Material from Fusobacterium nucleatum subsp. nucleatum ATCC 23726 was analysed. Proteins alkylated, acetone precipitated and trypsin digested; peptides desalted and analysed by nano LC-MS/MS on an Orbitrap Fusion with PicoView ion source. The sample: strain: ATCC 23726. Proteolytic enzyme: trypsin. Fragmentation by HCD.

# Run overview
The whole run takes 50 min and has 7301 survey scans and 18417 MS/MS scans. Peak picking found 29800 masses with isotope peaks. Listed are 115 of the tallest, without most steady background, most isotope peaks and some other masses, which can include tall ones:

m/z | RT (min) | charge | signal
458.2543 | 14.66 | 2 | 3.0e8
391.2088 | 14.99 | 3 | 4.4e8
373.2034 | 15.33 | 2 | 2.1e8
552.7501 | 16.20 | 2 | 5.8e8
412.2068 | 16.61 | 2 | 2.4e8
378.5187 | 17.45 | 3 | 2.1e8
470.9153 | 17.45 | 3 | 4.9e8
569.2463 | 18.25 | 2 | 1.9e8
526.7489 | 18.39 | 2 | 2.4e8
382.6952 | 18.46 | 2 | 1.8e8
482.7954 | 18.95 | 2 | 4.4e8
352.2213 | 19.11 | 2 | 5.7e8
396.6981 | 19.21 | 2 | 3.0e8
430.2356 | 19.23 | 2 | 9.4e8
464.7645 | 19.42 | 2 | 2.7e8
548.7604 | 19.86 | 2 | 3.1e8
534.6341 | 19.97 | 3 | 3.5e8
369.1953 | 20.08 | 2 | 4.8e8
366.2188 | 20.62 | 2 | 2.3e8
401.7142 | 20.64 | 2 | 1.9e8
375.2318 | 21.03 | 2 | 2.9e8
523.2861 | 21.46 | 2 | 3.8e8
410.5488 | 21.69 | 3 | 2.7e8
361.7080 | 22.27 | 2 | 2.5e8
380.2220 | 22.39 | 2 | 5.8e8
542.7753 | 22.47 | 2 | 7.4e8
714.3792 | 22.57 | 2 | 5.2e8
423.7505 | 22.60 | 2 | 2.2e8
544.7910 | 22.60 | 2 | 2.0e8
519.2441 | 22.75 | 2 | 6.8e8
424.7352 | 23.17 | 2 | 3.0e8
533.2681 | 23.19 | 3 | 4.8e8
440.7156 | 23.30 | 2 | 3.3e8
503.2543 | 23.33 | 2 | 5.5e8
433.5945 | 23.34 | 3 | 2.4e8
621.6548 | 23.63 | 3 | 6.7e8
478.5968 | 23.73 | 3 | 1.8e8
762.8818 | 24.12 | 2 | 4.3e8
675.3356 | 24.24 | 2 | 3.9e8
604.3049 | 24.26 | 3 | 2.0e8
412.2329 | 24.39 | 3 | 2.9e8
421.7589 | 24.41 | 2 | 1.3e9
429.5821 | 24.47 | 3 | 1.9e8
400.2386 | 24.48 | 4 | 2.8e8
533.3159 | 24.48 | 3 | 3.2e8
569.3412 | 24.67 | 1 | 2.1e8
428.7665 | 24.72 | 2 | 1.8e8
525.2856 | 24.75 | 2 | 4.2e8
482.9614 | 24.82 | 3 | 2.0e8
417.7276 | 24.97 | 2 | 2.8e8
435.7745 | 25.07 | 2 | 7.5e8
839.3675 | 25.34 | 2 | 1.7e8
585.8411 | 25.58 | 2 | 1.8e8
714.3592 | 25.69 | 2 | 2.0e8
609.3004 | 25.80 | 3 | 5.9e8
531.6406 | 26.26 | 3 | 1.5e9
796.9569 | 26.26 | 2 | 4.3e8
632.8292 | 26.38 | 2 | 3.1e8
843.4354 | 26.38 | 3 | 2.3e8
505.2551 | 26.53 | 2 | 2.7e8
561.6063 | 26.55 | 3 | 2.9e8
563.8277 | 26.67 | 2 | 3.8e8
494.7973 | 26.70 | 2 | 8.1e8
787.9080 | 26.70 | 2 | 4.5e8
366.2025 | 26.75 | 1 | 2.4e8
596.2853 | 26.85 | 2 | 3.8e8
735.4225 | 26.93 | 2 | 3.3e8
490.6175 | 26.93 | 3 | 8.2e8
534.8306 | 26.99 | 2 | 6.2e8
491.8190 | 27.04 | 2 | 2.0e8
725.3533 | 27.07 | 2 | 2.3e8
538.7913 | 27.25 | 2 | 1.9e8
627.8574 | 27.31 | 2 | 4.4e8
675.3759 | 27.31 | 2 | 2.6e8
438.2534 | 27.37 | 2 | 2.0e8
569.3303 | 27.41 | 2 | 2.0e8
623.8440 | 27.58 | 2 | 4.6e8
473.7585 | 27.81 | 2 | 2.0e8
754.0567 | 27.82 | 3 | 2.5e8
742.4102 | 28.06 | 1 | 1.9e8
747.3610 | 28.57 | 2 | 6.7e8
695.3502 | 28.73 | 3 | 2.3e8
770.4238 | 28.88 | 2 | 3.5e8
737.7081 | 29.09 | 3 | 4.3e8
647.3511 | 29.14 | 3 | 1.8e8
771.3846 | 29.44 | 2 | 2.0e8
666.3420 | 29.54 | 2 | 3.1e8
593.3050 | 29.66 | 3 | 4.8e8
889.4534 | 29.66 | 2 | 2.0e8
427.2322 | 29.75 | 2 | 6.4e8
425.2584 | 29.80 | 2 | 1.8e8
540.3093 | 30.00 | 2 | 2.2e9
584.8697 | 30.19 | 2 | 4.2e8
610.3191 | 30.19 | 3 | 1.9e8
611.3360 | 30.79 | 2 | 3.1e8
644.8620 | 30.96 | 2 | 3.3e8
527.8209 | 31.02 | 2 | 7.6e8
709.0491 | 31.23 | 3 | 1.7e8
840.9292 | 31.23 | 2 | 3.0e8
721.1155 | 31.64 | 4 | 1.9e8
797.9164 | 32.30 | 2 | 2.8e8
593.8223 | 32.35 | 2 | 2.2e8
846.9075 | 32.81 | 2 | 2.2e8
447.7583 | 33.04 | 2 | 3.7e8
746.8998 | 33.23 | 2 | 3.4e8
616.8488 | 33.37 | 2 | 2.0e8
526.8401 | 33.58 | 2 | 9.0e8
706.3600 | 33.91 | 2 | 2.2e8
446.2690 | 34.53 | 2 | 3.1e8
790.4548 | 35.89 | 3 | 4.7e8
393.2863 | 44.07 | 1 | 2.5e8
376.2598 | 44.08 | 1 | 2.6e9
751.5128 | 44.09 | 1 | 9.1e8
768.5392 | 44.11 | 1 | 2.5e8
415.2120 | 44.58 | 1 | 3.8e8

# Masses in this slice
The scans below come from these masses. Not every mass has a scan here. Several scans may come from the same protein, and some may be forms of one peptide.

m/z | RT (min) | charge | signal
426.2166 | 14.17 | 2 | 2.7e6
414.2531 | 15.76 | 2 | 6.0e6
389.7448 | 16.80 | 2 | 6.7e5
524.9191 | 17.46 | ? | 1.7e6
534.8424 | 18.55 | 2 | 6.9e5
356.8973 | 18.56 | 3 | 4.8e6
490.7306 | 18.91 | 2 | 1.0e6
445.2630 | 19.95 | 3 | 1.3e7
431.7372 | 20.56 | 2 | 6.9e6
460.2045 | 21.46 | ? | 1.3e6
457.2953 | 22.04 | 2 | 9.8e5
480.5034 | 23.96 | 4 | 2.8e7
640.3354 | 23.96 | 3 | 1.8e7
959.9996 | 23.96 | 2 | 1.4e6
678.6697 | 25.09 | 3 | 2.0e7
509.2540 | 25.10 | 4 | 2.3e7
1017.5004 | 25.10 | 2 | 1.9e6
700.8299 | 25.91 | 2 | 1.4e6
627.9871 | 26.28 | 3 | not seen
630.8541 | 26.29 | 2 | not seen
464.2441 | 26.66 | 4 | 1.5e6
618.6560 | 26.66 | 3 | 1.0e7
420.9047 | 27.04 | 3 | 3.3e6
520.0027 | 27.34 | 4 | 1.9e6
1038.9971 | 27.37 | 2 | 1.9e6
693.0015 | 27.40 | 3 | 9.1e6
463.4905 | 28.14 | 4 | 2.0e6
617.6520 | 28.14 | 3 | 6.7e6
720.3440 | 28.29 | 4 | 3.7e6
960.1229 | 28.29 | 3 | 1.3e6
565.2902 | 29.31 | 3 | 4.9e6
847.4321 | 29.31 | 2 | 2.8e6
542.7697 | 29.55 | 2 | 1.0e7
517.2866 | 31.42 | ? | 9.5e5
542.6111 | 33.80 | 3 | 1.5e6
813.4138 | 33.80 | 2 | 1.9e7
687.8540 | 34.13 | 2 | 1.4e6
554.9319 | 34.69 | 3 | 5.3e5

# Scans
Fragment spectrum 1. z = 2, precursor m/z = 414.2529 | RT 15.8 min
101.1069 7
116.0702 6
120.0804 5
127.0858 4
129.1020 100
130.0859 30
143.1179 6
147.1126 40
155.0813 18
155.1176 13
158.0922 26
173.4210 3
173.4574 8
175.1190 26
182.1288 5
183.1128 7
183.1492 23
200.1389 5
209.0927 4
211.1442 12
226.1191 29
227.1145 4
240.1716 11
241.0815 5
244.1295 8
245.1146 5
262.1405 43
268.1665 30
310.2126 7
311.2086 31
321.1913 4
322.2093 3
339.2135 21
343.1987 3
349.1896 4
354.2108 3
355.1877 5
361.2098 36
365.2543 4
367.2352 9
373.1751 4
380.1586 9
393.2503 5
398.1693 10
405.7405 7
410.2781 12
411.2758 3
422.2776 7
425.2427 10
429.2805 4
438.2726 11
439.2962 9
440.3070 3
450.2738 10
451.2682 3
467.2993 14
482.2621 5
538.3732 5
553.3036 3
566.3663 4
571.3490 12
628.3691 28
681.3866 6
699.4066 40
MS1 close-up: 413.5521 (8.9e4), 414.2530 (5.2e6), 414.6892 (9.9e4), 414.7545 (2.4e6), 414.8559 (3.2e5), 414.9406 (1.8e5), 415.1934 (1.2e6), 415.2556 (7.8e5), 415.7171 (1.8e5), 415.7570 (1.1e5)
Explained peaks:
y1 +K	147.1126
y2 +D	262.1405
y3 +V	361.2098
y5 +PI	571.3490
y6 +G	628.3691
y7 +A	699.4066
b2 +KA	200.1389
b4 +GP	354.2108
b5 +I	467.2993
b6 +V	566.3663
b7 +D	681.3866
y1-H2O	129.1020
y1-NH3	130.0859
y2-H2O	244.1295
y2-NH3	245.1146
y3-H2O	343.1987
b2-H2O	182.1288
b2-NH3	183.1128
b5-NH3	450.2738
a1	101.1069
a6	538.3732
precursor-NH3 2+	405.7405
internal AGP	226.1191
internal GPI	268.1665
internal PIV	310.2126
internal GPIV	367.2352
internal PIVD	425.2427
Putative peptide: KAGPIVDK
Posterior probability: 0.99

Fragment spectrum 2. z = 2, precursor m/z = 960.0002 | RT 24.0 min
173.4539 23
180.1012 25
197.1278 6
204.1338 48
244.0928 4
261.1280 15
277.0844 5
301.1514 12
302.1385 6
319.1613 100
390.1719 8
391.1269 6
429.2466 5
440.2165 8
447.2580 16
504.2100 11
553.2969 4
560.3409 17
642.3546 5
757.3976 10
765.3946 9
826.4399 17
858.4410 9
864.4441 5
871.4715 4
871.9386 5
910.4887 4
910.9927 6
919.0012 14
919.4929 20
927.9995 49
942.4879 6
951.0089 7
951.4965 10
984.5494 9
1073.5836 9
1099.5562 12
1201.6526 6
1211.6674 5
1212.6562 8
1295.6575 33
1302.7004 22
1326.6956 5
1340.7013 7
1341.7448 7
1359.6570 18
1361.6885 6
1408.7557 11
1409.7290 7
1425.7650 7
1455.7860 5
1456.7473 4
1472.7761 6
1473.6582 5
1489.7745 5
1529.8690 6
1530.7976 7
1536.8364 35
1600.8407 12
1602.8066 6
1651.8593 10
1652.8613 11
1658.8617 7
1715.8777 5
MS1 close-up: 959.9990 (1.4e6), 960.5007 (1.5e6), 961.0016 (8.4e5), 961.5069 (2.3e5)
Explained peaks:
y2 +GK	204.1338
y3 +N(deam)	319.1613
y4 +K	447.2580
y5 +I	560.3409
y9	1073.5836
y10 +Q	1201.6526
y11 +T	1302.7004
y14 +ENL	1658.8617
b2 +IM(ox)	261.1280
b3 +E	390.1719
b4 +N	504.2100
b11	1359.6570
b13 +IK	1600.8407
b14 +N(deam)	1715.8777
b14 2+	858.4410
y3-H2O	301.1514
y3-NH3	302.1385
y4-H2O	429.2466
y8-H2O	942.4879
b2-CH4SO	197.1278
b4-CH4SO	440.2165
b5-CH4SO	553.2969
b11-CH4SO	1295.6575
b13-CH4SO	1536.8364
b14-CH4SO	1651.8593
precursor-CH4SO 2+	927.9995
precursor-H2O 2+	951.0089
precursor-NH3 2+	951.4965
internal EN	244.0928
internal M(ox)E	277.0844
internal M(ox)EN	391.1269
b14-CH4SO isotope	1652.8613
Putative peptide: IM(ox)ENLTQIREDIKN(deam)GK
Posterior probability: 0.99

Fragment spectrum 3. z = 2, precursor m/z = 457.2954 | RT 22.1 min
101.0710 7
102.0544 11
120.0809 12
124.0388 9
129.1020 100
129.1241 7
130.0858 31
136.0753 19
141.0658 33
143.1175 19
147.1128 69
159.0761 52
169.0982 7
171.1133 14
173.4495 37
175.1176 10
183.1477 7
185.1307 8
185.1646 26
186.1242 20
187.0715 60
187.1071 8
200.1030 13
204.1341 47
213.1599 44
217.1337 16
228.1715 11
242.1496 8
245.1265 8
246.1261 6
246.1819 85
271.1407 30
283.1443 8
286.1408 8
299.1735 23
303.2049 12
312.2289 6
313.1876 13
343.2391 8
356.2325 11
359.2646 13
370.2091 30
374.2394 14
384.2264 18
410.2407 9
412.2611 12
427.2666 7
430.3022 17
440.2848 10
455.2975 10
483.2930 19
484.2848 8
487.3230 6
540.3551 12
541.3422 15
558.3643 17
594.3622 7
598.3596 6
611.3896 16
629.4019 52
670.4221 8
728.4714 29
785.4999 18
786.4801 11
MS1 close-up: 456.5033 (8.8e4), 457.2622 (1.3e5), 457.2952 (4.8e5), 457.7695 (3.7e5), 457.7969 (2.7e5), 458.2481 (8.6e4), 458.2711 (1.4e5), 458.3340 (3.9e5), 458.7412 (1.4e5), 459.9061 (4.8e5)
Explained peaks:
y1 +K	147.1128
y2 +G	204.1341
y3 +V	303.2049
y4 +A	374.2394
y5 +I	487.3230
y7 +LQ	728.4714
y8 +G	785.4999
b2 +KG	186.1242
b4 +LQ	427.2666
b5 +I	540.3551
b6 +A	611.3896
y1-H2O	129.1020
y1-NH3	130.0858
y2-NH3	187.1071
y4-H2O	356.2325
y6-NH3	598.3596
b2-NH3	169.0982
b4-NH3	410.2407
b6-NH3	594.3622
internal GLQ	299.1735
internal QIA	313.1876
imm Q	101.0710
Putative peptide: KGLQIAVGK
Posterior probability: 0.99

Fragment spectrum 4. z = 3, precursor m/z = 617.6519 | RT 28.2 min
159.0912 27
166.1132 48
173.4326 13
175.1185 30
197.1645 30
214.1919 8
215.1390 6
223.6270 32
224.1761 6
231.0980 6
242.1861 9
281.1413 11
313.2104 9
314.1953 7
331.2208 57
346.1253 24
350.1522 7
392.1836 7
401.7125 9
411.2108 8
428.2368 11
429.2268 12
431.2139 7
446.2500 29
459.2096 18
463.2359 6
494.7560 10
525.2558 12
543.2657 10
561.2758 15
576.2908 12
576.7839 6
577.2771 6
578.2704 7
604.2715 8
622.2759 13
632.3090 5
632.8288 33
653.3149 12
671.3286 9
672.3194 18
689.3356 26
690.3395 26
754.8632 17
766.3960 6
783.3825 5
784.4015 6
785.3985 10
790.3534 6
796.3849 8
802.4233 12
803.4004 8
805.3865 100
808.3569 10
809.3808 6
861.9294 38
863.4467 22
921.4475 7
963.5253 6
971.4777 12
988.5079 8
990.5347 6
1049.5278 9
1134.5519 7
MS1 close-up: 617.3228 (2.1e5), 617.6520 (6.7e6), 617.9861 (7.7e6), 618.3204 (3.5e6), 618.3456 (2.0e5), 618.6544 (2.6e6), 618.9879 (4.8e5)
Explained peaks:
y1 +R	175.1185
y2 +R	331.2208
y2 2+	166.1132
y3 +D	446.2500
y3 2+	223.6270
y4 +N(deam)	561.2758
y4 2+	281.1413
y5 +A	632.3090
y6 +G	689.3356
y7 +I	802.4233
y7 2+	401.7125
y8 +W	988.5079
y8 2+	494.7560
y9 2+ +Y	576.2908
y10 2+ +L	632.8288
y11 2+ +D	690.3395
y12 2+ +E	754.8632
y13 2+ +T	805.3865
y14 2+ +I	861.9294
b2 +KI	242.1861
b7	863.4467
b8 +W	1049.5278
y2-H2O	313.2104
y2-NH3	314.1953
y3-H2O	428.2368
y3-NH3	429.2268
y4-H2O	543.2657
y6-H2O	671.3286
y6-NH3	672.3194
y7-H2O	784.4015
y7-NH3	785.3985
y8-NH3	971.4777
y9-NH3	1134.5519
y13-H2O 2+	796.3849
b2-H2O	224.1761
a2	214.1919
internal IT	215.1390
internal TE	231.0980
internal TED	346.1253
internal YW	350.1522
internal DLY	392.1836
internal ITED	459.2096
internal LYW	463.2359
imm W	159.0912
Putative peptide: KITEDLYWIGAN(deam)DRR
Posterior probability: 0.99

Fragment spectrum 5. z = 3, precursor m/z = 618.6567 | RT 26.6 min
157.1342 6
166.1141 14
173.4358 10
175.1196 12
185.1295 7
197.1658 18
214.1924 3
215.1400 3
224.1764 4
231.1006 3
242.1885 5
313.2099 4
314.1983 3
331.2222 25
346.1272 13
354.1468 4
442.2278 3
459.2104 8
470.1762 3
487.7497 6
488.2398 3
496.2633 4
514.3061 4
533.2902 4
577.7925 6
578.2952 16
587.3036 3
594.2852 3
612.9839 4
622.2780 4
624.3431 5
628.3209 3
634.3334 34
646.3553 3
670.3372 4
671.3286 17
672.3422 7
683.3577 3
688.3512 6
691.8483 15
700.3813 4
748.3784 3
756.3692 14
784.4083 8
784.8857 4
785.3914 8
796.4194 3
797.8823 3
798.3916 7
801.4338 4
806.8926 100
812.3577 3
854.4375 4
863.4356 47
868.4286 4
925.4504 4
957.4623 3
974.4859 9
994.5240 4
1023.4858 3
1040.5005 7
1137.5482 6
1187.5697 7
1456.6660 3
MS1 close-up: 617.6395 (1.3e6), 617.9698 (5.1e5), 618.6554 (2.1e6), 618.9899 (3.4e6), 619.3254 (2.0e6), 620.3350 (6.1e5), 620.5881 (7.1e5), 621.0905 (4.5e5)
Relative to scan 4, the neutral mass is about 3.01 Da heavier. Recurring here: scan 4's b2, y1, y2 and y2 2+. Moved by the same mass, divided by the ion's charge: that scan's y8 2+ to 496.2633, y9 2+ to 577.7925, y10 2+ to 634.3334, y11 2+ to 691.8483, y12 2+ to 756.3692.
Explained peaks:
y1 +R	175.1196
y2 +R	331.2222
y2 2+	166.1141
y6	688.3512
y7 +I	801.4338
y8 2+ +W(kyn)	496.2633
y9 2+ +Y	577.7925
y10 2+ +L	634.3334
y11 2+ +D	691.8483
y12 2+ +E	756.3692
y13 2+ +T	806.8926
b2 +KI	242.1885
b5 +TED	587.3036
b6 +L	700.3813
y2-H2O	313.2099
y2-NH3	314.1983
y6-H2O	670.3372
y6-NH3	671.3286
y7-NH3	784.4083
y8-NH3	974.4859
y8-NH3 2+	487.7497
y9-NH3	1137.5482
y13-H2O 2+	797.8823
y13-NH3 2+	798.3916
y14-H2O 2+	854.4375
b2-H2O	224.1764
b6-NH3	683.3577
a2	214.1924
precursor-NH3 3+	612.9839
internal IT	215.1400
internal TE	231.1006
internal TED	346.1272
internal YW(kyn)	354.1468
internal ITED	459.2104
Putative peptide: KITEDLYW(kyn)IGANDRR
Posterior probability: 0.90

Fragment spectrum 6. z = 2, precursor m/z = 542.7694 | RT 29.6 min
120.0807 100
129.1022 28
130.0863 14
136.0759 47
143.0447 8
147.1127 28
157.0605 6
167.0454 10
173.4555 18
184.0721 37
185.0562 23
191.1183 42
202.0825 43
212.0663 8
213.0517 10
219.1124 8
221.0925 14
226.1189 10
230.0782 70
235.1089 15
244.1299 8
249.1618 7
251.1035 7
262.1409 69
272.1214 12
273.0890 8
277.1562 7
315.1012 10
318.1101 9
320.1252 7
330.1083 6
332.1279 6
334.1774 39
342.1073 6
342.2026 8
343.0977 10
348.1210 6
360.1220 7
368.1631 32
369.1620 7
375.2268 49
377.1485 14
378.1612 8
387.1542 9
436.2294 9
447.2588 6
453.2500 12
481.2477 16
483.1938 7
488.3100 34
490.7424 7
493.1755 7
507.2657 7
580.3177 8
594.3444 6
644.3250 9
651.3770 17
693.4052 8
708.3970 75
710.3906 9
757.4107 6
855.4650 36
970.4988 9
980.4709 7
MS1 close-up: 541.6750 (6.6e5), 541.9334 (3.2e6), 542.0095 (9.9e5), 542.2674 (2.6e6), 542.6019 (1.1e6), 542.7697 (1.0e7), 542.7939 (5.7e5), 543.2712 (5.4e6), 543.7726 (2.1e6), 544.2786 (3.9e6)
Explained peaks:
y1 +K	147.1127
y2 +D	262.1409
y3 +I	375.2268
y4 +L	488.3100
y5 +Y	651.3770
y6 +G	708.3970
y7 +F	855.4650
y8 +D	970.4988
b2 +ND	230.0782
b3 +F	377.1485
y1-H2O	129.1022
y1-NH3	130.0863
y2-H2O	244.1299
b2-H2O	212.0663
b2-NH3	213.0517
b3-NH3	360.1220
a2	202.0825
internal GY	221.0925
internal YL-CO	249.1618
internal YL	277.1562
internal DFG	320.1252
internal GYL	334.1774
internal LID	342.2026
internal FGY	368.1631
internal FGYL	481.2477
internal DFGY	483.1938
imm F	120.0807
imm Y	136.0759
Putative peptide: NDFGYLIDK
Posterior probability: 0.50
Next best: NDFGYIIDK, 0.50
Leucine and isoleucine cannot be told apart here.
Apparently also in the isolation window: AFDGVDYVIHAAAM(ox)K (3+), giving b2 219.1124, y5 507.2657, y6 644.3250, y7 757.4107, b9 980.4709

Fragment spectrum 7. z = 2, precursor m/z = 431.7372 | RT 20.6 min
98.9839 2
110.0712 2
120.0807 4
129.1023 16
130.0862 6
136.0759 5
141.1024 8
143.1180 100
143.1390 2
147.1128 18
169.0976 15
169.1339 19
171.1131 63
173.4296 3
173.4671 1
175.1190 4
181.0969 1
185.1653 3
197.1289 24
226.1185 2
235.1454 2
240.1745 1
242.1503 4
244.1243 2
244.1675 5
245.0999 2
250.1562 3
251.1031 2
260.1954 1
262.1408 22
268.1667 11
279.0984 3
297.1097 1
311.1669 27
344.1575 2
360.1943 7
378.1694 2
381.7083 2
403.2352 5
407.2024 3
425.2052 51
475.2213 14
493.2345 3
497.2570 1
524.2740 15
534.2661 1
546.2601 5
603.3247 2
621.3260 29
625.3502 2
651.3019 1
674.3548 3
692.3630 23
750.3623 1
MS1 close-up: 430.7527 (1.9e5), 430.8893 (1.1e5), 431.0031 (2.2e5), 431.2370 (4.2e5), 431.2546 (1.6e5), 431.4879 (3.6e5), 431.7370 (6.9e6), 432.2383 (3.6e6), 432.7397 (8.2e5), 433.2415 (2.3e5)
Explained peaks:
y1 +K	147.1128
y2 +D	262.1408
y3 +Y	425.2052
y4 +V	524.2740
y5 +P	621.3260
y5 2+	311.1669
y6 +A	692.3630
b2 +AV	171.1131
b3 +A	242.1503
y1-H2O	129.1023
y1-NH3	130.0862
y6-H2O	674.3548
a2	143.1180
internal AP-CO	141.1024
internal AP	169.0976
internal PV-CO	169.1339
internal PV	197.1289
internal YD-CO	251.1031
internal VAP	268.1667
internal YD	279.0984
internal PVY	360.1943
internal VYD	378.1694
internal PVYD	475.2213
imm Y	136.0759
Putative peptide: AVAPVYDK
Posterior probability: 0.99

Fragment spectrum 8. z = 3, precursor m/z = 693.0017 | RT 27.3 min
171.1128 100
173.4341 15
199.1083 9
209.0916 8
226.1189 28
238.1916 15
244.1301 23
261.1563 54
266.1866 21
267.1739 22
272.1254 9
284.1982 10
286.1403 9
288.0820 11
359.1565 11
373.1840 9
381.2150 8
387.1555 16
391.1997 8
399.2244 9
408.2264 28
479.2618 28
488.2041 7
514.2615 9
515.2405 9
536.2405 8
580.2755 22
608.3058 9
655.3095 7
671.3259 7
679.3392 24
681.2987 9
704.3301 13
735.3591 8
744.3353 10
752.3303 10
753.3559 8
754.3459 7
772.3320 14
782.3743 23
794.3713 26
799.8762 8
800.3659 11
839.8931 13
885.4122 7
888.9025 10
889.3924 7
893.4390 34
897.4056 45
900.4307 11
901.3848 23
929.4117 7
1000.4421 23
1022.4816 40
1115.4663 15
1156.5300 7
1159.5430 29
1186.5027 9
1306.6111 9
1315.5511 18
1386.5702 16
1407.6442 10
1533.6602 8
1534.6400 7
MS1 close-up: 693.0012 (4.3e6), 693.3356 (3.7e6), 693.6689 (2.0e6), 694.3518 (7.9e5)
Explained peaks:
y2 +NK	261.1563
y3 +F	408.2264
y4 +A	479.2618
y5 +E	608.3058
y6 +A	679.3392
y7 +D	794.3713
y8 +V	893.4390
y9 +E	1022.4816
y10 +H	1159.5430
y10 2+	580.2755
y11 +F	1306.6111
y12 +T	1407.6442
y12 2+	704.3301
y14 2+ +GV	782.3743
b4	514.2615
b13 2+	735.3591
b14 2+ +E	799.8762
y2-NH3	244.1301
y3-NH3	391.1997
b16-NH3 2+	900.4307
internal AEA	272.1254
internal VDA	286.1403
Putative peptide: (carb)-LKDNGVTFHEVDAEAFNK
Posterior probability: 0.80
Next best: none of these, 0.20

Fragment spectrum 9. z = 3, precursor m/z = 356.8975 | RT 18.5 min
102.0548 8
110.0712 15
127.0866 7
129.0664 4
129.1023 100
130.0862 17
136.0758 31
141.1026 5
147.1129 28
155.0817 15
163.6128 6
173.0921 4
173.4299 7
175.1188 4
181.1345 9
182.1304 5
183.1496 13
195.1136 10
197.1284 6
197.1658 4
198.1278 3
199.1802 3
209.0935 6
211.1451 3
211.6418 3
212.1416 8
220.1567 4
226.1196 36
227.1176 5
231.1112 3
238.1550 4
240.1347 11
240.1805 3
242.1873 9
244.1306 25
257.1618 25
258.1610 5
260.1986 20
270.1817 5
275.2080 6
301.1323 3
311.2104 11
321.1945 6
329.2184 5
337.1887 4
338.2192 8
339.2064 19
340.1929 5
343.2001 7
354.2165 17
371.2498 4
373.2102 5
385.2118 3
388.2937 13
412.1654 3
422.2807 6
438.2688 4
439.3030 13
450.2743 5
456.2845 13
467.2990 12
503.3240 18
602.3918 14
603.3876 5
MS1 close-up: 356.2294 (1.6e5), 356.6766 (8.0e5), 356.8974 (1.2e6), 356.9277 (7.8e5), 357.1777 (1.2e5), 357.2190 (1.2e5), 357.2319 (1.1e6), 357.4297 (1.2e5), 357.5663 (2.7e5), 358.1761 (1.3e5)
Relative to scan 1, the neutral mass is about 241.18 Da heavier. Recurring here: that scan's b4, b5 and y1. Shifted by that mass: scan 1's y2 to 503.3240 (y4 here), y3 to 602.3918 (y5 here).
Explained peaks:
y1 +K	147.1129
y2 +I	260.1986
y3 +K	388.2937
y4 +D	503.3240
y5 +V	602.3918
b3 +KAG	257.1618
b4 +P	354.2165
b5 +I	467.2990
y1-H2O	129.1023
y1-NH3	130.0862
y2-H2O	242.1873
b2-H2O	182.1304
b3-NH3	240.1347
b4-NH3	337.1887
b5-NH3	450.2743
a5	439.3030
internal AGP	226.1196
internal AGPI	339.2064
internal VDK	343.2001
internal IVDK	456.2845
Putative peptide: KAGPIVDKIK
Posterior probability: 0.99

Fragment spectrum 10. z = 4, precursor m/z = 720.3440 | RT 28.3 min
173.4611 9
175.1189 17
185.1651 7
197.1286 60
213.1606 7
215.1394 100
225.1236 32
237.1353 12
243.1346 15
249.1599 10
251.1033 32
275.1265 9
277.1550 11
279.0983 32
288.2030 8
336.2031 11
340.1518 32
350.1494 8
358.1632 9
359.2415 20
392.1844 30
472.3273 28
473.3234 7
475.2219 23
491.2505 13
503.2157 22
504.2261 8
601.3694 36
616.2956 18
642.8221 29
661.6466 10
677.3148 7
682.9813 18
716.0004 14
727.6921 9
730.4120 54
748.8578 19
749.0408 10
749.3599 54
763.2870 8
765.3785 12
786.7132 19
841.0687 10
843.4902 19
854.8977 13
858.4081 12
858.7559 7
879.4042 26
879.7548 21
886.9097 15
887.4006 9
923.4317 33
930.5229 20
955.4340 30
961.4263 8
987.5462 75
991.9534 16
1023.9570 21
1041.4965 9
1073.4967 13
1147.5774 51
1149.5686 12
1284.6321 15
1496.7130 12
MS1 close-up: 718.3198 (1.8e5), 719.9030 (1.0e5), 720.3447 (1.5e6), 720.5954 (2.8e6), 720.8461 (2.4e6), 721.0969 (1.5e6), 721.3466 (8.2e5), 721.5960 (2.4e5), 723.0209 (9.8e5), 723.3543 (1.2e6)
Explained peaks:
y1 +R	175.1189
y2 +L	288.2030
y3 +A	359.2415
y4 +L	472.3273
y5 +E	601.3694
y6 +E	730.4120
y7 +I	843.4902
y8 +S	930.5229
y9 +G	987.5462
y10 +C(cam)	1147.5774
y11 +H	1284.6321
y11 2+	642.8221
y13 +PD	1496.7130
y13 2+	748.8578
y15 2+ +M(ox)E	886.9097
y16 2+ +H	955.4340
y17 2+ +H	1023.9570
y17 3+	682.9813
y18 2+ +V	1073.4967
y18 3+	716.0004
y20 3+ +LV	786.7132
y21 3+ +Y	841.0687
y22 3+ +D	879.4042
b2 +EL	243.1346
b3 +D	358.1632
y15-CH4SO 2+	854.8977
y16-CH4SO 2+	923.4317
y18-CH4SO 2+	1041.4965
b2-H2O	225.1236
b3-H2O	340.1518
b4-H2O	503.2157
b5-H2O	616.2956
a2	215.1394
internal LV-CO	185.1651
internal LV	213.1606
internal VH	237.1353
internal YL-CO	249.1599
internal DY-CO	251.1033
internal HH	275.1265
internal YL	277.1550
internal DY	279.0983
internal VVH	336.2031
internal LDY	392.1844
internal DYLV	491.2505
Putative peptide: ELDYLVVHHM(ox)EPDHC(cam)GSIEELALR
Posterior probability: 0.99

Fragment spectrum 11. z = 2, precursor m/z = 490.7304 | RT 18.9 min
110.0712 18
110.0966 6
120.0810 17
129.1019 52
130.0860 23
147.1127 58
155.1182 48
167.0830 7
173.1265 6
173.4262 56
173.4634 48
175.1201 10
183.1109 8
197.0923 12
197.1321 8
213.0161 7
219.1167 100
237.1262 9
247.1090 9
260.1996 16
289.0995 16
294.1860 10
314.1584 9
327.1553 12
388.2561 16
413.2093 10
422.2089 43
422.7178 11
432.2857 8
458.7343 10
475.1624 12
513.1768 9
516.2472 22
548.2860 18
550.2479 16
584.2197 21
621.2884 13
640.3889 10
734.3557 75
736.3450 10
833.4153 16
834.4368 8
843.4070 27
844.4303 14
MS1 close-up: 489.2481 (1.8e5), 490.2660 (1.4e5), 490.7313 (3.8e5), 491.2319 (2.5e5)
Explained peaks:
y1 +K	147.1127
y2 +I	260.1996
y4 +GA	388.2561
y5 +C(cam)	548.2860
y7 +GE	734.3557
y8 +V	833.4153
b2 +M(ox)V	247.1090
y1-H2O	129.1019
y1-NH3	130.0860
b2-CH4SO	183.1109
a2	219.1167
precursor-CH4SO 2+	458.7343
Putative peptide: M(ox)VGEC(cam)GAIK
Posterior probability: 0.99

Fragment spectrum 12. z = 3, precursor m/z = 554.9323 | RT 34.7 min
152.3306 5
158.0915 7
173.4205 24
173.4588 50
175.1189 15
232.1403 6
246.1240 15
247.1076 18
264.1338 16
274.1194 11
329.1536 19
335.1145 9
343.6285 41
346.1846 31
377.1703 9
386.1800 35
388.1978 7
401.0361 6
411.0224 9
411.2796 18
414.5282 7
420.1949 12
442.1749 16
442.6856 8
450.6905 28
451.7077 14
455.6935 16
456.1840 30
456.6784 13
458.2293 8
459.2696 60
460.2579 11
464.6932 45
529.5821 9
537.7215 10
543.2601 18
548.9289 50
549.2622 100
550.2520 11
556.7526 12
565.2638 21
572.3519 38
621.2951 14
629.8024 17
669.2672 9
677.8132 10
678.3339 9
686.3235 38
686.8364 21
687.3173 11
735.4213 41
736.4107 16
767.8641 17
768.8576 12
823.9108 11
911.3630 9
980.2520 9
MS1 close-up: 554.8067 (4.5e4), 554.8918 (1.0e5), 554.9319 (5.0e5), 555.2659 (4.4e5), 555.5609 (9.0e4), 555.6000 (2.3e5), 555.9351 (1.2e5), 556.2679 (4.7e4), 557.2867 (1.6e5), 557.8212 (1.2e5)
Explained peaks:
y1 +R	175.1189
y2 +G	232.1403
y3 +N	346.1846
y4 +L	459.2696
y5 +L	572.3519
y6 +Y	735.4213
y7 2+ +E(ca)	451.7077
y9 2+ +NI	565.2638
y10 2+ +E	629.8024
y10 3+	420.1949
y11 2+ +I	686.3235
y12 2+ +Y	767.8641
y1-NH3	158.0915
y3-NH3	329.1536
y9-NH3 2+	556.7526
y11-NH3 2+	677.8132
b2-H2O	274.1194
b7-NH3	911.3630
a2	264.1338
precursor-H2O 3+	548.9289
precursor-NH3 3+	549.2622
Putative peptide: QYIENIEYLLNGR and a calcium ion in place of two protons (+37.947 Da), position not fixed by the fragments
Posterior probability: 0.90

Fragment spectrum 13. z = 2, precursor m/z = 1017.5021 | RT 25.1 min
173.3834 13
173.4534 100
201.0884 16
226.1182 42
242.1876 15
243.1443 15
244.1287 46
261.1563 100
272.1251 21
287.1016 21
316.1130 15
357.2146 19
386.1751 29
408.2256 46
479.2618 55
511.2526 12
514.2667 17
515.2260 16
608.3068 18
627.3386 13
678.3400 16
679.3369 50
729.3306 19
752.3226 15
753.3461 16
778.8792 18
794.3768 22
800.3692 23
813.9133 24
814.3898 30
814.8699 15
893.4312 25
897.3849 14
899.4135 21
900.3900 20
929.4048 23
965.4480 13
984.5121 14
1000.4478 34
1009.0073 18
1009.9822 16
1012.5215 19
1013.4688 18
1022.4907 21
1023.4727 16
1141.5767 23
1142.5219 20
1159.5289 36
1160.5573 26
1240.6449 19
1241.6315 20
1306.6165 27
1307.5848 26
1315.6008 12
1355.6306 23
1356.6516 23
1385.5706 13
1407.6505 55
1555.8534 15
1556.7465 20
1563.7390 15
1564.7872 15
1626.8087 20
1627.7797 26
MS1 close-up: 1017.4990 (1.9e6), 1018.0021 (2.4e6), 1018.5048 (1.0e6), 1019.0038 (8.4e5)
Explained peaks:
y2 +NK	261.1563
y3 +F	408.2256
y4 +A	479.2618
y5 +E	608.3068
y6 +A	679.3369
y7 +D	794.3768
y8 +V	893.4312
y9 +E	1022.4907
y10 +H	1159.5289
y11 +F	1306.6165
y12 +T	1407.6505
y14 +GV	1563.7390
b2 +LK	242.1876
b3 +D	357.2146
b6 +NGV	627.3386
b9 +TFH	1012.5215
b10 +E	1141.5767
b11 +V	1240.6449
b12 2+ +D	678.3400
y2-H2O	243.1443
y2-NH3	244.1287
y10-NH3	1142.5219
b5-NH3	511.2526
internal AE	201.0884
internal AEA	272.1251
internal DNG	287.1016
internal DAE	316.1130
internal TFHE	515.2260
Putative peptide: LKDNGVTFHEVDAEAFNK
Posterior probability: 0.99

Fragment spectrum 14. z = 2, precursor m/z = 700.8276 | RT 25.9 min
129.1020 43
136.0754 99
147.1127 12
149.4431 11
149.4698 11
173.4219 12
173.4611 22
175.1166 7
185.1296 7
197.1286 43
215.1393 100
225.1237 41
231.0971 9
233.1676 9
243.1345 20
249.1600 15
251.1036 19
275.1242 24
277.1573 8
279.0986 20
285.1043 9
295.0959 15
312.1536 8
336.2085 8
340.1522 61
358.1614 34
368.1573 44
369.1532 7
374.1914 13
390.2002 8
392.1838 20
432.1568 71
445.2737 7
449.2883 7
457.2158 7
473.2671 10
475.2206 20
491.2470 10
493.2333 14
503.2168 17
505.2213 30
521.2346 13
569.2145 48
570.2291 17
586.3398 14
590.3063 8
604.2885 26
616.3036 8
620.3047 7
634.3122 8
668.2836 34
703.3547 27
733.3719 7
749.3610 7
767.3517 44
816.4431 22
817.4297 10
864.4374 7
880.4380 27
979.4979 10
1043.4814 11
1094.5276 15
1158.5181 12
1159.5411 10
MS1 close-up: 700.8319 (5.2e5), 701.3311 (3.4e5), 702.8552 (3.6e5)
Explained peaks:
y2 +M(ox)E	295.0959
y3 +H	432.1568
y4 +H	569.2145
y5 +V	668.2836
y6 +V	767.3517
y7 +L	880.4380
y9 +DY	1158.5181
b2 +EL	243.1345
b3 +D	358.1614
b5 +YL	634.3122
b6 +V	733.3719
y2-CH4SO	231.0971
y3-CH4SO	368.1573
y5-CH4SO	604.2885
y6-CH4SO	703.3547
y7-CH4SO	816.4431
y8-CH4SO	979.4979
y9-CH4SO	1094.5276
b2-H2O	225.1237
b3-H2O	340.1522
b4-H2O	503.2168
b5-H2O	616.3036
a2	215.1393
internal YL-CO	249.1600
internal DY-CO	251.1036
internal HH	275.1242
internal YL	277.1573
internal DY	279.0986
internal HM(ox)	285.1043
internal VHH	374.1914
internal LDY	392.1838
internal LVVH	449.2883
internal DYLV	491.2470
imm Y	136.0754
Putative peptide: ELDYLVVHHM(ox)E
Posterior probability: 0.98

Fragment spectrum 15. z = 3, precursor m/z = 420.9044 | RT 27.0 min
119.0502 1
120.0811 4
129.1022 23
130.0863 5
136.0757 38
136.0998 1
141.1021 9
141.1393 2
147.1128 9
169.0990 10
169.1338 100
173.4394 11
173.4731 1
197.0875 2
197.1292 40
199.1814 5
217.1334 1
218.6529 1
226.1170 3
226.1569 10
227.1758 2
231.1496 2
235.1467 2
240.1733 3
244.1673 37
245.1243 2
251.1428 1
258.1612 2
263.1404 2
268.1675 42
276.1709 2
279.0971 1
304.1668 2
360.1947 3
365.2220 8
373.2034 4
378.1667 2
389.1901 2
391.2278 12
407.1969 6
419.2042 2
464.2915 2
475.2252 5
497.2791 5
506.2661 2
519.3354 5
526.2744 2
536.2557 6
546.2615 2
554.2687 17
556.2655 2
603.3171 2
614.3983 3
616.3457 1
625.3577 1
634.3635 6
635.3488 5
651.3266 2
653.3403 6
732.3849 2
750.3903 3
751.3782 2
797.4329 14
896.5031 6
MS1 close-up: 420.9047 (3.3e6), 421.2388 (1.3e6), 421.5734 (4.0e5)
Explained peaks:
y1 +K	147.1128
y2 +P	244.1673
y4 +KF	519.3354
y5 +D	634.3635
y6 +Y	797.4329
y7 +V	896.5031
y8 2+ +P	497.2791
b2 +(+26)-AV	197.1292
b3 +A	268.1675
b4 +P	365.2220
b5 +V	464.2915
y1-H2O	129.1022
y1-NH3	130.0863
y2-H2O	226.1569
y5-H2O	616.3457
a2	169.1338
a3	240.1733
internal AP-CO	141.1021
internal AP	169.0990
internal VY-CO	235.1467
internal VY	263.1404
internal KF	276.1709
internal PVY	360.1947
internal VYD	378.1667
internal YDK	407.1969
internal PVYD	475.2252
internal VYDK	506.2661
internal YDKF	554.2687
internal PVYDK	603.3171
internal PVYDKF	750.3903
imm F	120.0811
imm Y	136.0757
Putative peptide: (+26)-AVAPVYDKFPK
Posterior probability: 0.85
Next best: none of these, 0.15

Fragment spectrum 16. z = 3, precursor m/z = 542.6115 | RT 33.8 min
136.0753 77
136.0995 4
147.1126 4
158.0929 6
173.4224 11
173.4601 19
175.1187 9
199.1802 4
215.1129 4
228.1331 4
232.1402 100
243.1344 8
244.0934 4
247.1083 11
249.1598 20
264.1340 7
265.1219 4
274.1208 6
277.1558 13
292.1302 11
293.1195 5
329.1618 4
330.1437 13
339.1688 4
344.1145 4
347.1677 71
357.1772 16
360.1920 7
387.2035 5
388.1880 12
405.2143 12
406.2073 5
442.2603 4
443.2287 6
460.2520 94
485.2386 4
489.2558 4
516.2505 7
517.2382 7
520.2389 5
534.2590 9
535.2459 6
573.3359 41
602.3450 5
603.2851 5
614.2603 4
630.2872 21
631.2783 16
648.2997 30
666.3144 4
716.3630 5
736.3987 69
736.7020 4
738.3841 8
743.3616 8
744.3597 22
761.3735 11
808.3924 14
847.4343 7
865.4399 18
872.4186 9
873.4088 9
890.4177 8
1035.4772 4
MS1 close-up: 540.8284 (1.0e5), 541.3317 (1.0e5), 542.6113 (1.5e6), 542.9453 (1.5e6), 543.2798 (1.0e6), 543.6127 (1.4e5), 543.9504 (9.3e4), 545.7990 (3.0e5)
Explained peaks:
y1 +R	175.1187
y2 +G	232.1402
y3 +N(deam)	347.1677
y4 +L	460.2520
y5 +L	573.3359
y6 +Y	736.3987
y7 +E	865.4399
b2 +QY	292.1302
b3 +I	405.2143
b4 +E	534.2590
b5 +N	648.2997
b7 +IE	890.4177
y1-NH3	158.0929
y2-NH3	215.1129
y3-NH3	330.1437
y4-NH3	443.2287
y6-NH3 2+	360.1920
y7-H2O	847.4343
b2-H2O	274.1208
b3-H2O	387.2035
b3-NH3	388.1880
b4-H2O	516.2505
b5-H2O	630.2872
b5-NH3	631.2783
b6-NH3	744.3597
b7-H2O	872.4186
b7-NH3	873.4088
b8-H2O	1035.4772
a2	264.1340
internal NI	228.1331
internal IE	243.1344
internal EN	244.0934
internal YI-CO	249.1598
internal YI	277.1558
internal IEN-H2O	339.1688
internal IEN	357.1772
internal YIEN	520.2389
imm Y	136.0753
Putative peptide: QYIENIEYLLN(deam)GR
Posterior probability: 0.99

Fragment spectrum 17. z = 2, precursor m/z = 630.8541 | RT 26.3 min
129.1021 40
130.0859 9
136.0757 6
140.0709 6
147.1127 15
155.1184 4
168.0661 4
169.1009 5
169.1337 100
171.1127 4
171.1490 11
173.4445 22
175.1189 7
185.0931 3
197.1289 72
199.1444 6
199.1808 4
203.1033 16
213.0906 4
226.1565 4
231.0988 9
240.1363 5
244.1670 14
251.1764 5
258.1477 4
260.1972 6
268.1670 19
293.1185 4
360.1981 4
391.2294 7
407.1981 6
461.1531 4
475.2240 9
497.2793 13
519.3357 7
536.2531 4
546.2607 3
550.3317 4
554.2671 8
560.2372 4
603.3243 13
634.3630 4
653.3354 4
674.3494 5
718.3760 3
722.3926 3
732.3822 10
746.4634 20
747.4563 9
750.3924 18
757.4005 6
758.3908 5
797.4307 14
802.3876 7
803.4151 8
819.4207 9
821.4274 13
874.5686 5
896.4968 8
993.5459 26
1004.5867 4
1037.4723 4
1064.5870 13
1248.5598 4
The same neutral mass as scan 15, in a different charge state. Shared peaks include that scan's b3, y1, y2, y4, y5, y6, y7 and y8 2+.
Explained peaks:
y1 +K	147.1127
y2 +P	244.1670
y3 +F	391.2294
y4 +K	519.3357
y5 +D	634.3630
y6 +Y	797.4307
y7 +V	896.4968
y8 +P	993.5459
y8 2+	497.2793
y9 +A	1064.5870
b2 +(+26)-AV	197.1289
b3 +A	268.1670
y1-H2O	129.1021
y1-NH3	130.0859
y2-H2O	226.1565
a2	169.1337
internal VA	171.1127
internal YDK	407.1981
internal PVYD	475.2240
internal YDKF	554.2671
internal PVYDKF	750.3924
imm Y	136.0757
Putative peptide: (+26)-AVAPVYDKFPK
Posterior probability: 0.75
Next best: none of these, 0.25

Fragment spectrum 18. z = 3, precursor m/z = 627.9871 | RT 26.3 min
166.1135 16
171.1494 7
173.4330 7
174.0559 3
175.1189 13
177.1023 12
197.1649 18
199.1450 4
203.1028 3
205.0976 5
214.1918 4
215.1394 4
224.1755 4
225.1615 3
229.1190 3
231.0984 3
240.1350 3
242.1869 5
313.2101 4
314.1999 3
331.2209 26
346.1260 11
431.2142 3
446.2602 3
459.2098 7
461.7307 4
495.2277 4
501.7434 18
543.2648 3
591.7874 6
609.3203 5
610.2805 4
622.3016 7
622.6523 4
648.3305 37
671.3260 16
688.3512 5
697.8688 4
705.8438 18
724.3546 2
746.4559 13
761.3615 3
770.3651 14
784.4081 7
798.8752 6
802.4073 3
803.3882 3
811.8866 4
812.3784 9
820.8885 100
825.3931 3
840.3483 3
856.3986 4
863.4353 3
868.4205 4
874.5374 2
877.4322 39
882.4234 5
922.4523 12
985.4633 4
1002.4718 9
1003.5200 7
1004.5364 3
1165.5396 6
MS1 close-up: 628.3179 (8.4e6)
Relative to scan 5, this peptide measures about 27.99 Da heavier. Recurring here: scan 5's b2, y1, y2, y2 2+ and y6. Moved by the same mass, divided by the ion's charge: scan 5's y9 2+ to 591.7874, y10 2+ to 648.3305, y11 2+ to 705.8438, y12 2+ to 770.3651, y13 2+ to 820.8885.
Explained peaks:
y1 +R	175.1189
y2 +R	331.2209
y2 2+	166.1135
y6	688.3512
y9 2+ +YW(diox)I	591.7874
y10 2+ +L	648.3305
y11 2+ +D	705.8438
y12 2+ +E	770.3651
y13 2+ +T	820.8885
y14 2+ +I	877.4322
b2 +KI	242.1869
y2-H2O	313.2101
y4-NH3	543.2648
y6-NH3	671.3260
y7-NH3	784.4081
y8-NH3	1002.4718
y8-NH3 2+	501.7434
y9-NH3	1165.5396
y12-H2O 2+	761.3615
y13-H2O 2+	811.8866
y13-NH3 2+	812.3784
y14-H2O 2+	868.4205
b2-H2O	224.1755
b2-NH3	225.1615
a2	214.1918
internal TE-CO	203.1028
internal IT	215.1394
internal DL	229.1190
internal TE	231.0984
internal TED	346.1260
internal ITED	459.2098
internal LYW(diox)	495.2277
Putative peptide: KITEDLYW(diox)IGANDRR
Posterior probability: 0.90

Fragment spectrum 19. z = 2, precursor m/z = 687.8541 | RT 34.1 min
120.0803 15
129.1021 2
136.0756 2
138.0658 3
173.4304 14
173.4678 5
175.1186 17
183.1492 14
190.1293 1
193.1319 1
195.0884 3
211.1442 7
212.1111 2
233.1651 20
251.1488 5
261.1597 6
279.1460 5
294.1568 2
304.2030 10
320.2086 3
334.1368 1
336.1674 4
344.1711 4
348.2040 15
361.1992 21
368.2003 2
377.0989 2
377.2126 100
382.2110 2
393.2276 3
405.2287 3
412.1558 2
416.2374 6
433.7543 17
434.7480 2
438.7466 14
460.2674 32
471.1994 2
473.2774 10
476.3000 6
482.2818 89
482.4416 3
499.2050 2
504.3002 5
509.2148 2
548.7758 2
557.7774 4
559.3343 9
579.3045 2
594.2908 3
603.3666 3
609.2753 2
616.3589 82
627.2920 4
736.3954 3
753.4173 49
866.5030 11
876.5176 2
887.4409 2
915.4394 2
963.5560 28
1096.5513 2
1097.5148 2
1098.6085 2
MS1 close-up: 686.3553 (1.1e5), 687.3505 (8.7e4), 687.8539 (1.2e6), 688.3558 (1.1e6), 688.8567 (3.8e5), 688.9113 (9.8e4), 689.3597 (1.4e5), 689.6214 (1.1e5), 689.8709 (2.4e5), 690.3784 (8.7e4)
Explained peaks:
y1 +R	175.1186
y2 +W	361.1992
y3 +V	460.2674
y4 +V	559.3343
y5 +G	616.3589
y6 +H	753.4173
y6 2+	377.2126
y7 +L	866.5030
y7 2+	433.7543
y8 +P	963.5560
y8 2+	482.2818
y9 2+ +C(triox)	557.7774
b2 +FI	261.1597
b3 +C(triox)	412.1558
b8	915.4394
y2-NH3	344.1711
y6-NH3	736.3954
y9-NH3	1097.5148
a2	233.1651
a8	887.4409
internal PL-CO	183.1492
internal HG	195.0884
internal PL	211.1442
internal LH	251.1488
internal HGV	294.1568
internal PLH	348.2040
internal HGVV	393.2276
internal PLHG	405.2287
internal PLHGVV	603.3666
imm F	120.0803
Putative peptide: FIC(triox)PLHGVVWR
Posterior probability: 0.90

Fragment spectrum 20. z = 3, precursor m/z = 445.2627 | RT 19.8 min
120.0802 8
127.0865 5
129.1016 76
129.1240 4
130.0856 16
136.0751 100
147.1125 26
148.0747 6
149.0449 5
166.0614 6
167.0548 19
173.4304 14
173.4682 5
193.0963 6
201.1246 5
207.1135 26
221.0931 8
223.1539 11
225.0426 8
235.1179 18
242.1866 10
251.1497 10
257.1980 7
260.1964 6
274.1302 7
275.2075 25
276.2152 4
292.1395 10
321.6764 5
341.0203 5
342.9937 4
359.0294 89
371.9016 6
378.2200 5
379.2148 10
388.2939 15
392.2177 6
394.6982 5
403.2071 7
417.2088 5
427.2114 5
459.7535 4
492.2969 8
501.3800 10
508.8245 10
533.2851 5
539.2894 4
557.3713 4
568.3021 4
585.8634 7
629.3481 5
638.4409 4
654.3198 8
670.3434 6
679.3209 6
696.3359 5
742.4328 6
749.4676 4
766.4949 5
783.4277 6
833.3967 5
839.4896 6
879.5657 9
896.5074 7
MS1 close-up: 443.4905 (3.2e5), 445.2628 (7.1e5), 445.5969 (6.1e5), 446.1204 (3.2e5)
Explained peaks:
y1 +K	147.1125
y2 +K	275.2075
y3 +L	388.2939
y4 +L	501.3800
y5 +H	638.4409
y6 +Q	766.4949
y7 +I	879.5657
y8 2+ +H	508.8245
y9 3+ +P	371.9016
y10 2+ +G	585.8634
b2 +YG	221.0931
b6	696.3359
b7 +H	833.3967
b7 2+	417.2088
y1-H2O	129.1016
y1-NH3	130.0856
y2-H2O	257.1980
y6-NH3	749.4676
b6-NH3	679.3209
a2	193.0963
internal GPH	292.1395
internal IQHL	492.2969
imm Y	136.0751
Putative peptide: YGPHIQHLLKK
Posterior probability: 0.99

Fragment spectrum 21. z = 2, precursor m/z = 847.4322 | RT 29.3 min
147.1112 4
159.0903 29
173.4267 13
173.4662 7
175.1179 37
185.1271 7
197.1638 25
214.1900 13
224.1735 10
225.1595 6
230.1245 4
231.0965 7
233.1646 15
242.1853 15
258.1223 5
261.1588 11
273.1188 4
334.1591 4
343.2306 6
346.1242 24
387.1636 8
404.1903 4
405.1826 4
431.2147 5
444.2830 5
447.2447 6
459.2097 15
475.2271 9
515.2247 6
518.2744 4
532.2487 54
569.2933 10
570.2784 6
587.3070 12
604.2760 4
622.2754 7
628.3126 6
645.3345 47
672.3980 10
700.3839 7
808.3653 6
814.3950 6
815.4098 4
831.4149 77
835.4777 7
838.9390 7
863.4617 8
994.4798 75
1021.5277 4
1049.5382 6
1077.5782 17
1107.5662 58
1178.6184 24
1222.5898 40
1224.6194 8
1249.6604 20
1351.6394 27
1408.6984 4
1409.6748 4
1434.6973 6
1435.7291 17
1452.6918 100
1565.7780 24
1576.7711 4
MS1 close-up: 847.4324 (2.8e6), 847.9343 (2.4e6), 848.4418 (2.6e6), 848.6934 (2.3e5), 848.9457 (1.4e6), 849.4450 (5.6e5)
Relative to scan 4, this peptide measures about 157.08 Da lighter. The peaks in common include scan 4's b2, b7, b8 and y1. Shifted by that mass: that scan's y4 to 404.1903 (y3 here), y5 to 475.2271 (y4 here), y6 to 532.2487 (y5 here), y7 to 645.3345 (y6 here), y8 to 831.4149 (y7 here).
Explained peaks:
y1 +R	175.1179
y3 +ND	404.1903
y4 +A	475.2271
y5 +G	532.2487
y6 +I	645.3345
y7 +W	831.4149
y8 +Y	994.4798
y9 +L	1107.5662
y10 +D	1222.5898
y11 +E	1351.6394
y12 +T	1452.6918
y13 +I	1565.7780
b2 +KI	242.1853
b3 +T	343.2306
b5 +ED	587.3070
b6 +L	700.3839
b7 +Y	863.4617
b8 +W	1049.5382
y2-NH3	273.1188
y3-NH3	387.1636
y5-NH3	515.2247
y6-NH3	628.3126
y7-NH3	814.3950
b2-H2O	224.1735
b2-NH3	225.1595
b5-H2O	569.2933
b5-NH3	570.2784
a2	214.1900
a6	672.3980
internal TE	231.0965
internal TED	346.1242
internal ITED	459.2097
imm W	159.0903
Putative peptide: KITEDLYWIGANDR
Posterior probability: 0.99

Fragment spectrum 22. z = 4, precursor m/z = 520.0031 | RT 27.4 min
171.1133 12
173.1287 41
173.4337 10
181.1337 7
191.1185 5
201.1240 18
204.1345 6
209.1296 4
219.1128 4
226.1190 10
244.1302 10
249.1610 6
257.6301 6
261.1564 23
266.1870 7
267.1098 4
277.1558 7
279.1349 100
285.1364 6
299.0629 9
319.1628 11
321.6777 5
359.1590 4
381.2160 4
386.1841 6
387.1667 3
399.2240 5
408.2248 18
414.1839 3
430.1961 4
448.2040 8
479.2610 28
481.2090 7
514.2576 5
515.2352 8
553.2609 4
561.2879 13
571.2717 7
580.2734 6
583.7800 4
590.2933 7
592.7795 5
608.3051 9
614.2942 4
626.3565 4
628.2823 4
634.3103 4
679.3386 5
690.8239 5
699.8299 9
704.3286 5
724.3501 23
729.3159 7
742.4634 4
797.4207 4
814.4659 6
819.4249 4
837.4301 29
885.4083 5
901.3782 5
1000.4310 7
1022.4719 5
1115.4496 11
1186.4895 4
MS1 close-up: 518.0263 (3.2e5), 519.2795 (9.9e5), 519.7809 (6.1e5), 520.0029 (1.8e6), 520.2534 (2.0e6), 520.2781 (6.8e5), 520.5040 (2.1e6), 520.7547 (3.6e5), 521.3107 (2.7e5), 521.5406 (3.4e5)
Against scan 13, the neutral mass is about 42.99 Da heavier. The peaks in common include scan 13's y2, y3, y4, y5, y6 and y9. Moved by the same mass, divided by the ion's charge: that scan's b12 2+ to 699.8299.
Explained peaks:
y2 +NK	261.1564
y3 +F	408.2248
y4 +A	479.2610
y5 +E	608.3051
y6 +A	679.3386
y9 +EVD	1022.4719
y10 2+ +H	580.2734
y12 2+ +TF	704.3286
b4	514.2576
b4 2+	257.6301
b10 2+	592.7795
b12 2+ +VD	699.8299
y2-NH3	244.1302
y5-H2O	590.2933
y10-H2O 2+	571.2717
b10-H2O 2+	583.7800
b12-H2O 2+	690.8239
internal TFH	386.1841
Putative peptide: (carb)-LKDNGVTFHEVDAEAFNK
Posterior probability: 0.85
Next best: none of these, 0.15

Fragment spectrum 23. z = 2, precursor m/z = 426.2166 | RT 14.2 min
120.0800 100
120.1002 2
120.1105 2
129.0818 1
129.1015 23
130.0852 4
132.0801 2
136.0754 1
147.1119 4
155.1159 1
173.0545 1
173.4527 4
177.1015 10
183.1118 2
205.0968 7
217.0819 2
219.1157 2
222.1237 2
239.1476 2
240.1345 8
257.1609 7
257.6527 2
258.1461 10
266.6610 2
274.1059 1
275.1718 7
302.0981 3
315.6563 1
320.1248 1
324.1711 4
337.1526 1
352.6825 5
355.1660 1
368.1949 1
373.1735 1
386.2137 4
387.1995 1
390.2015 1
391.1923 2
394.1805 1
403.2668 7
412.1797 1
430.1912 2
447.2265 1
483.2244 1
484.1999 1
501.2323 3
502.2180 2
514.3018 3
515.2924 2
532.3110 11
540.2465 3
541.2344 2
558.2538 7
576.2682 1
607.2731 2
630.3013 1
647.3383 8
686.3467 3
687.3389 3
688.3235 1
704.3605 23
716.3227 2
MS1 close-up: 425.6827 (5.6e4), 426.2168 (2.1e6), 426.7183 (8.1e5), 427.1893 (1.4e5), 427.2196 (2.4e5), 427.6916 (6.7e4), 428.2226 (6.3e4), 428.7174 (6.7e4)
Explained peaks: no assignments
Putative peptide: unidentified

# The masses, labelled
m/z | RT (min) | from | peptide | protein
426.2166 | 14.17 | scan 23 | unassigned | -
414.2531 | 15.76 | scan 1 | KAGPIVDK | Metallo-beta-lactamase domain protein (D5RDA1)
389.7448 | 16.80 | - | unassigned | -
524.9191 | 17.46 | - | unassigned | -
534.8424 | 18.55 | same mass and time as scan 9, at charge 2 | KAGPIVDKIK | Metallo-beta-lactamase domain protein (D5RDA1)
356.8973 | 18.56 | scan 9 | KAGPIVDKIK | Metallo-beta-lactamase domain protein (D5RDA1)
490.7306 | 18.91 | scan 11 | M(ox)VGEC(cam)GAIK | cbiD
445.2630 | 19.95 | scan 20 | YGPHIQHLLKK | Metallo-beta-lactamase domain protein (D5RDA1)
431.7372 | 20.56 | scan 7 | AVAPVYDK | Bacterial extracellular solute-binding protein, family 7 (D5RB53)
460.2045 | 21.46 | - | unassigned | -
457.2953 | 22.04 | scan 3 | KGLQIAVGK | cbiD
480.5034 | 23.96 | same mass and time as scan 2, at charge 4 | IM(ox)ENLTQIREDIKN(deam)GK | Bacterial extracellular solute-binding protein, family 7 (D5RB53)
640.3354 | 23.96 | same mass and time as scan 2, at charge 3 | IM(ox)ENLTQIREDIKN(deam)GK | Bacterial extracellular solute-binding protein, family 7 (D5RB53)
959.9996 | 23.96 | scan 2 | IM(ox)ENLTQIREDIKN(deam)GK | Bacterial extracellular solute-binding protein, family 7 (D5RB53)
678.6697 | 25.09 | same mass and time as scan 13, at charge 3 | LKDNGVTFHEVDAEAFNK | Bacterial extracellular solute-binding protein, family 7 (D5RB53)
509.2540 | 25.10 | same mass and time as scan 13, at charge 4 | LKDNGVTFHEVDAEAFNK | Bacterial extracellular solute-binding protein, family 7 (D5RB53)
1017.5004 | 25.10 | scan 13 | LKDNGVTFHEVDAEAFNK | Bacterial extracellular solute-binding protein, family 7 (D5RB53)
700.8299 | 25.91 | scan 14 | ELDYLVVHHM(ox)E | Metallo-beta-lactamase domain protein (D5RDA1)
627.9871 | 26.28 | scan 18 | KITEDLYW(diox)IGANDRR | Metallo-beta-lactamase domain protein (D5RDA1)
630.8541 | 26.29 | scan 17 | (+26)-AVAPVYDKFPK (uncertain) | Bacterial extracellular solute-binding protein, family 7 (D5RB53), if the peptide is right
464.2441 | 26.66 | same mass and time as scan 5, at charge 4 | KITEDLYW(kyn)IGANDRR | Metallo-beta-lactamase domain protein (D5RDA1)
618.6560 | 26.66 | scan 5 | KITEDLYW(kyn)IGANDRR | Metallo-beta-lactamase domain protein (D5RDA1)
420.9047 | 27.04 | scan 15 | (+26)-AVAPVYDKFPK | Bacterial extracellular solute-binding protein, family 7 (D5RB53)
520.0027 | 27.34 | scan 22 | (carb)-LKDNGVTFHEVDAEAFNK | Bacterial extracellular solute-binding protein, family 7 (D5RB53)
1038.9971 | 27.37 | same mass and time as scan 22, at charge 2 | (carb)-LKDNGVTFHEVDAEAFNK | Bacterial extracellular solute-binding protein, family 7 (D5RB53)
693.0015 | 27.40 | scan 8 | (carb)-LKDNGVTFHEVDAEAFNK (uncertain) | Bacterial extracellular solute-binding protein, family 7 (D5RB53), if the peptide is right
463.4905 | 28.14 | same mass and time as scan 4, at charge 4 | KITEDLYWIGAN(deam)DRR | Metallo-beta-lactamase domain protein (D5RDA1)
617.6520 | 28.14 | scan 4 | KITEDLYWIGAN(deam)DRR | Metallo-beta-lactamase domain protein (D5RDA1)
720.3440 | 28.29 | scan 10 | ELDYLVVHHM(ox)EPDHC(cam)GSIEELALR | Metallo-beta-lactamase domain protein (D5RDA1)
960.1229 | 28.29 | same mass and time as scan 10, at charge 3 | ELDYLVVHHM(ox)EPDHC(cam)GSIEELALR | Metallo-beta-lactamase domain protein (D5RDA1)
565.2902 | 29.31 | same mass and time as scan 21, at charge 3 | KITEDLYWIGANDR | Metallo-beta-lactamase domain protein (D5RDA1)
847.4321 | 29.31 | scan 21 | KITEDLYWIGANDR | Metallo-beta-lactamase domain protein (D5RDA1)
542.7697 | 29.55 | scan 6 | NDFGYLIDK (I or L uncertain) | Metallo-beta-lactamase domain protein (D5RDA1)
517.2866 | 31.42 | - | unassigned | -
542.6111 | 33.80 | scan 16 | QYIENIEYLLN(deam)GR | Metallo-beta-lactamase domain protein (D5RDA1)
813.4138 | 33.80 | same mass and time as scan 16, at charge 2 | QYIENIEYLLN(deam)GR | Metallo-beta-lactamase domain protein (D5RDA1)
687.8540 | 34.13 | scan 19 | FIC(triox)PLHGVVWR | Metallo-beta-lactamase domain protein (D5RDA1)
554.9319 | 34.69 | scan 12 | QYIENIEYLLNGR + a calcium ion in place of two protons (+37.947 Da) (site open) | Metallo-beta-lactamase domain protein (D5RDA1)

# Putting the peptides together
- Scans 1, 4, 5, 6, 9, 10, 12, 14, 16, 18, 19, 20 and 21: 10 peptides of Metallo-beta-lactamase domain protein (HMPREF0397_1186, D5RDA1). These scans cover residues 6-20, 59-95 and 206-245 of its 405 residues.
- Scans 2, 7, 13, 15 and 22: 4 peptides of Bacterial extracellular solute-binding protein, family 7 (HMPREF0397_0438, D5RB53). These scans cover residues 295-323 and 332-347 of its 347 residues. Scans 8 and 17 may belong here too.
- Scans 3 and 11: 2 peptides of Cobalt-precorrin-5B C(1)-methyltransferase (cbiD, Q8REW8). These scans cover residues 116-124 and 367-375 of its 375 residues.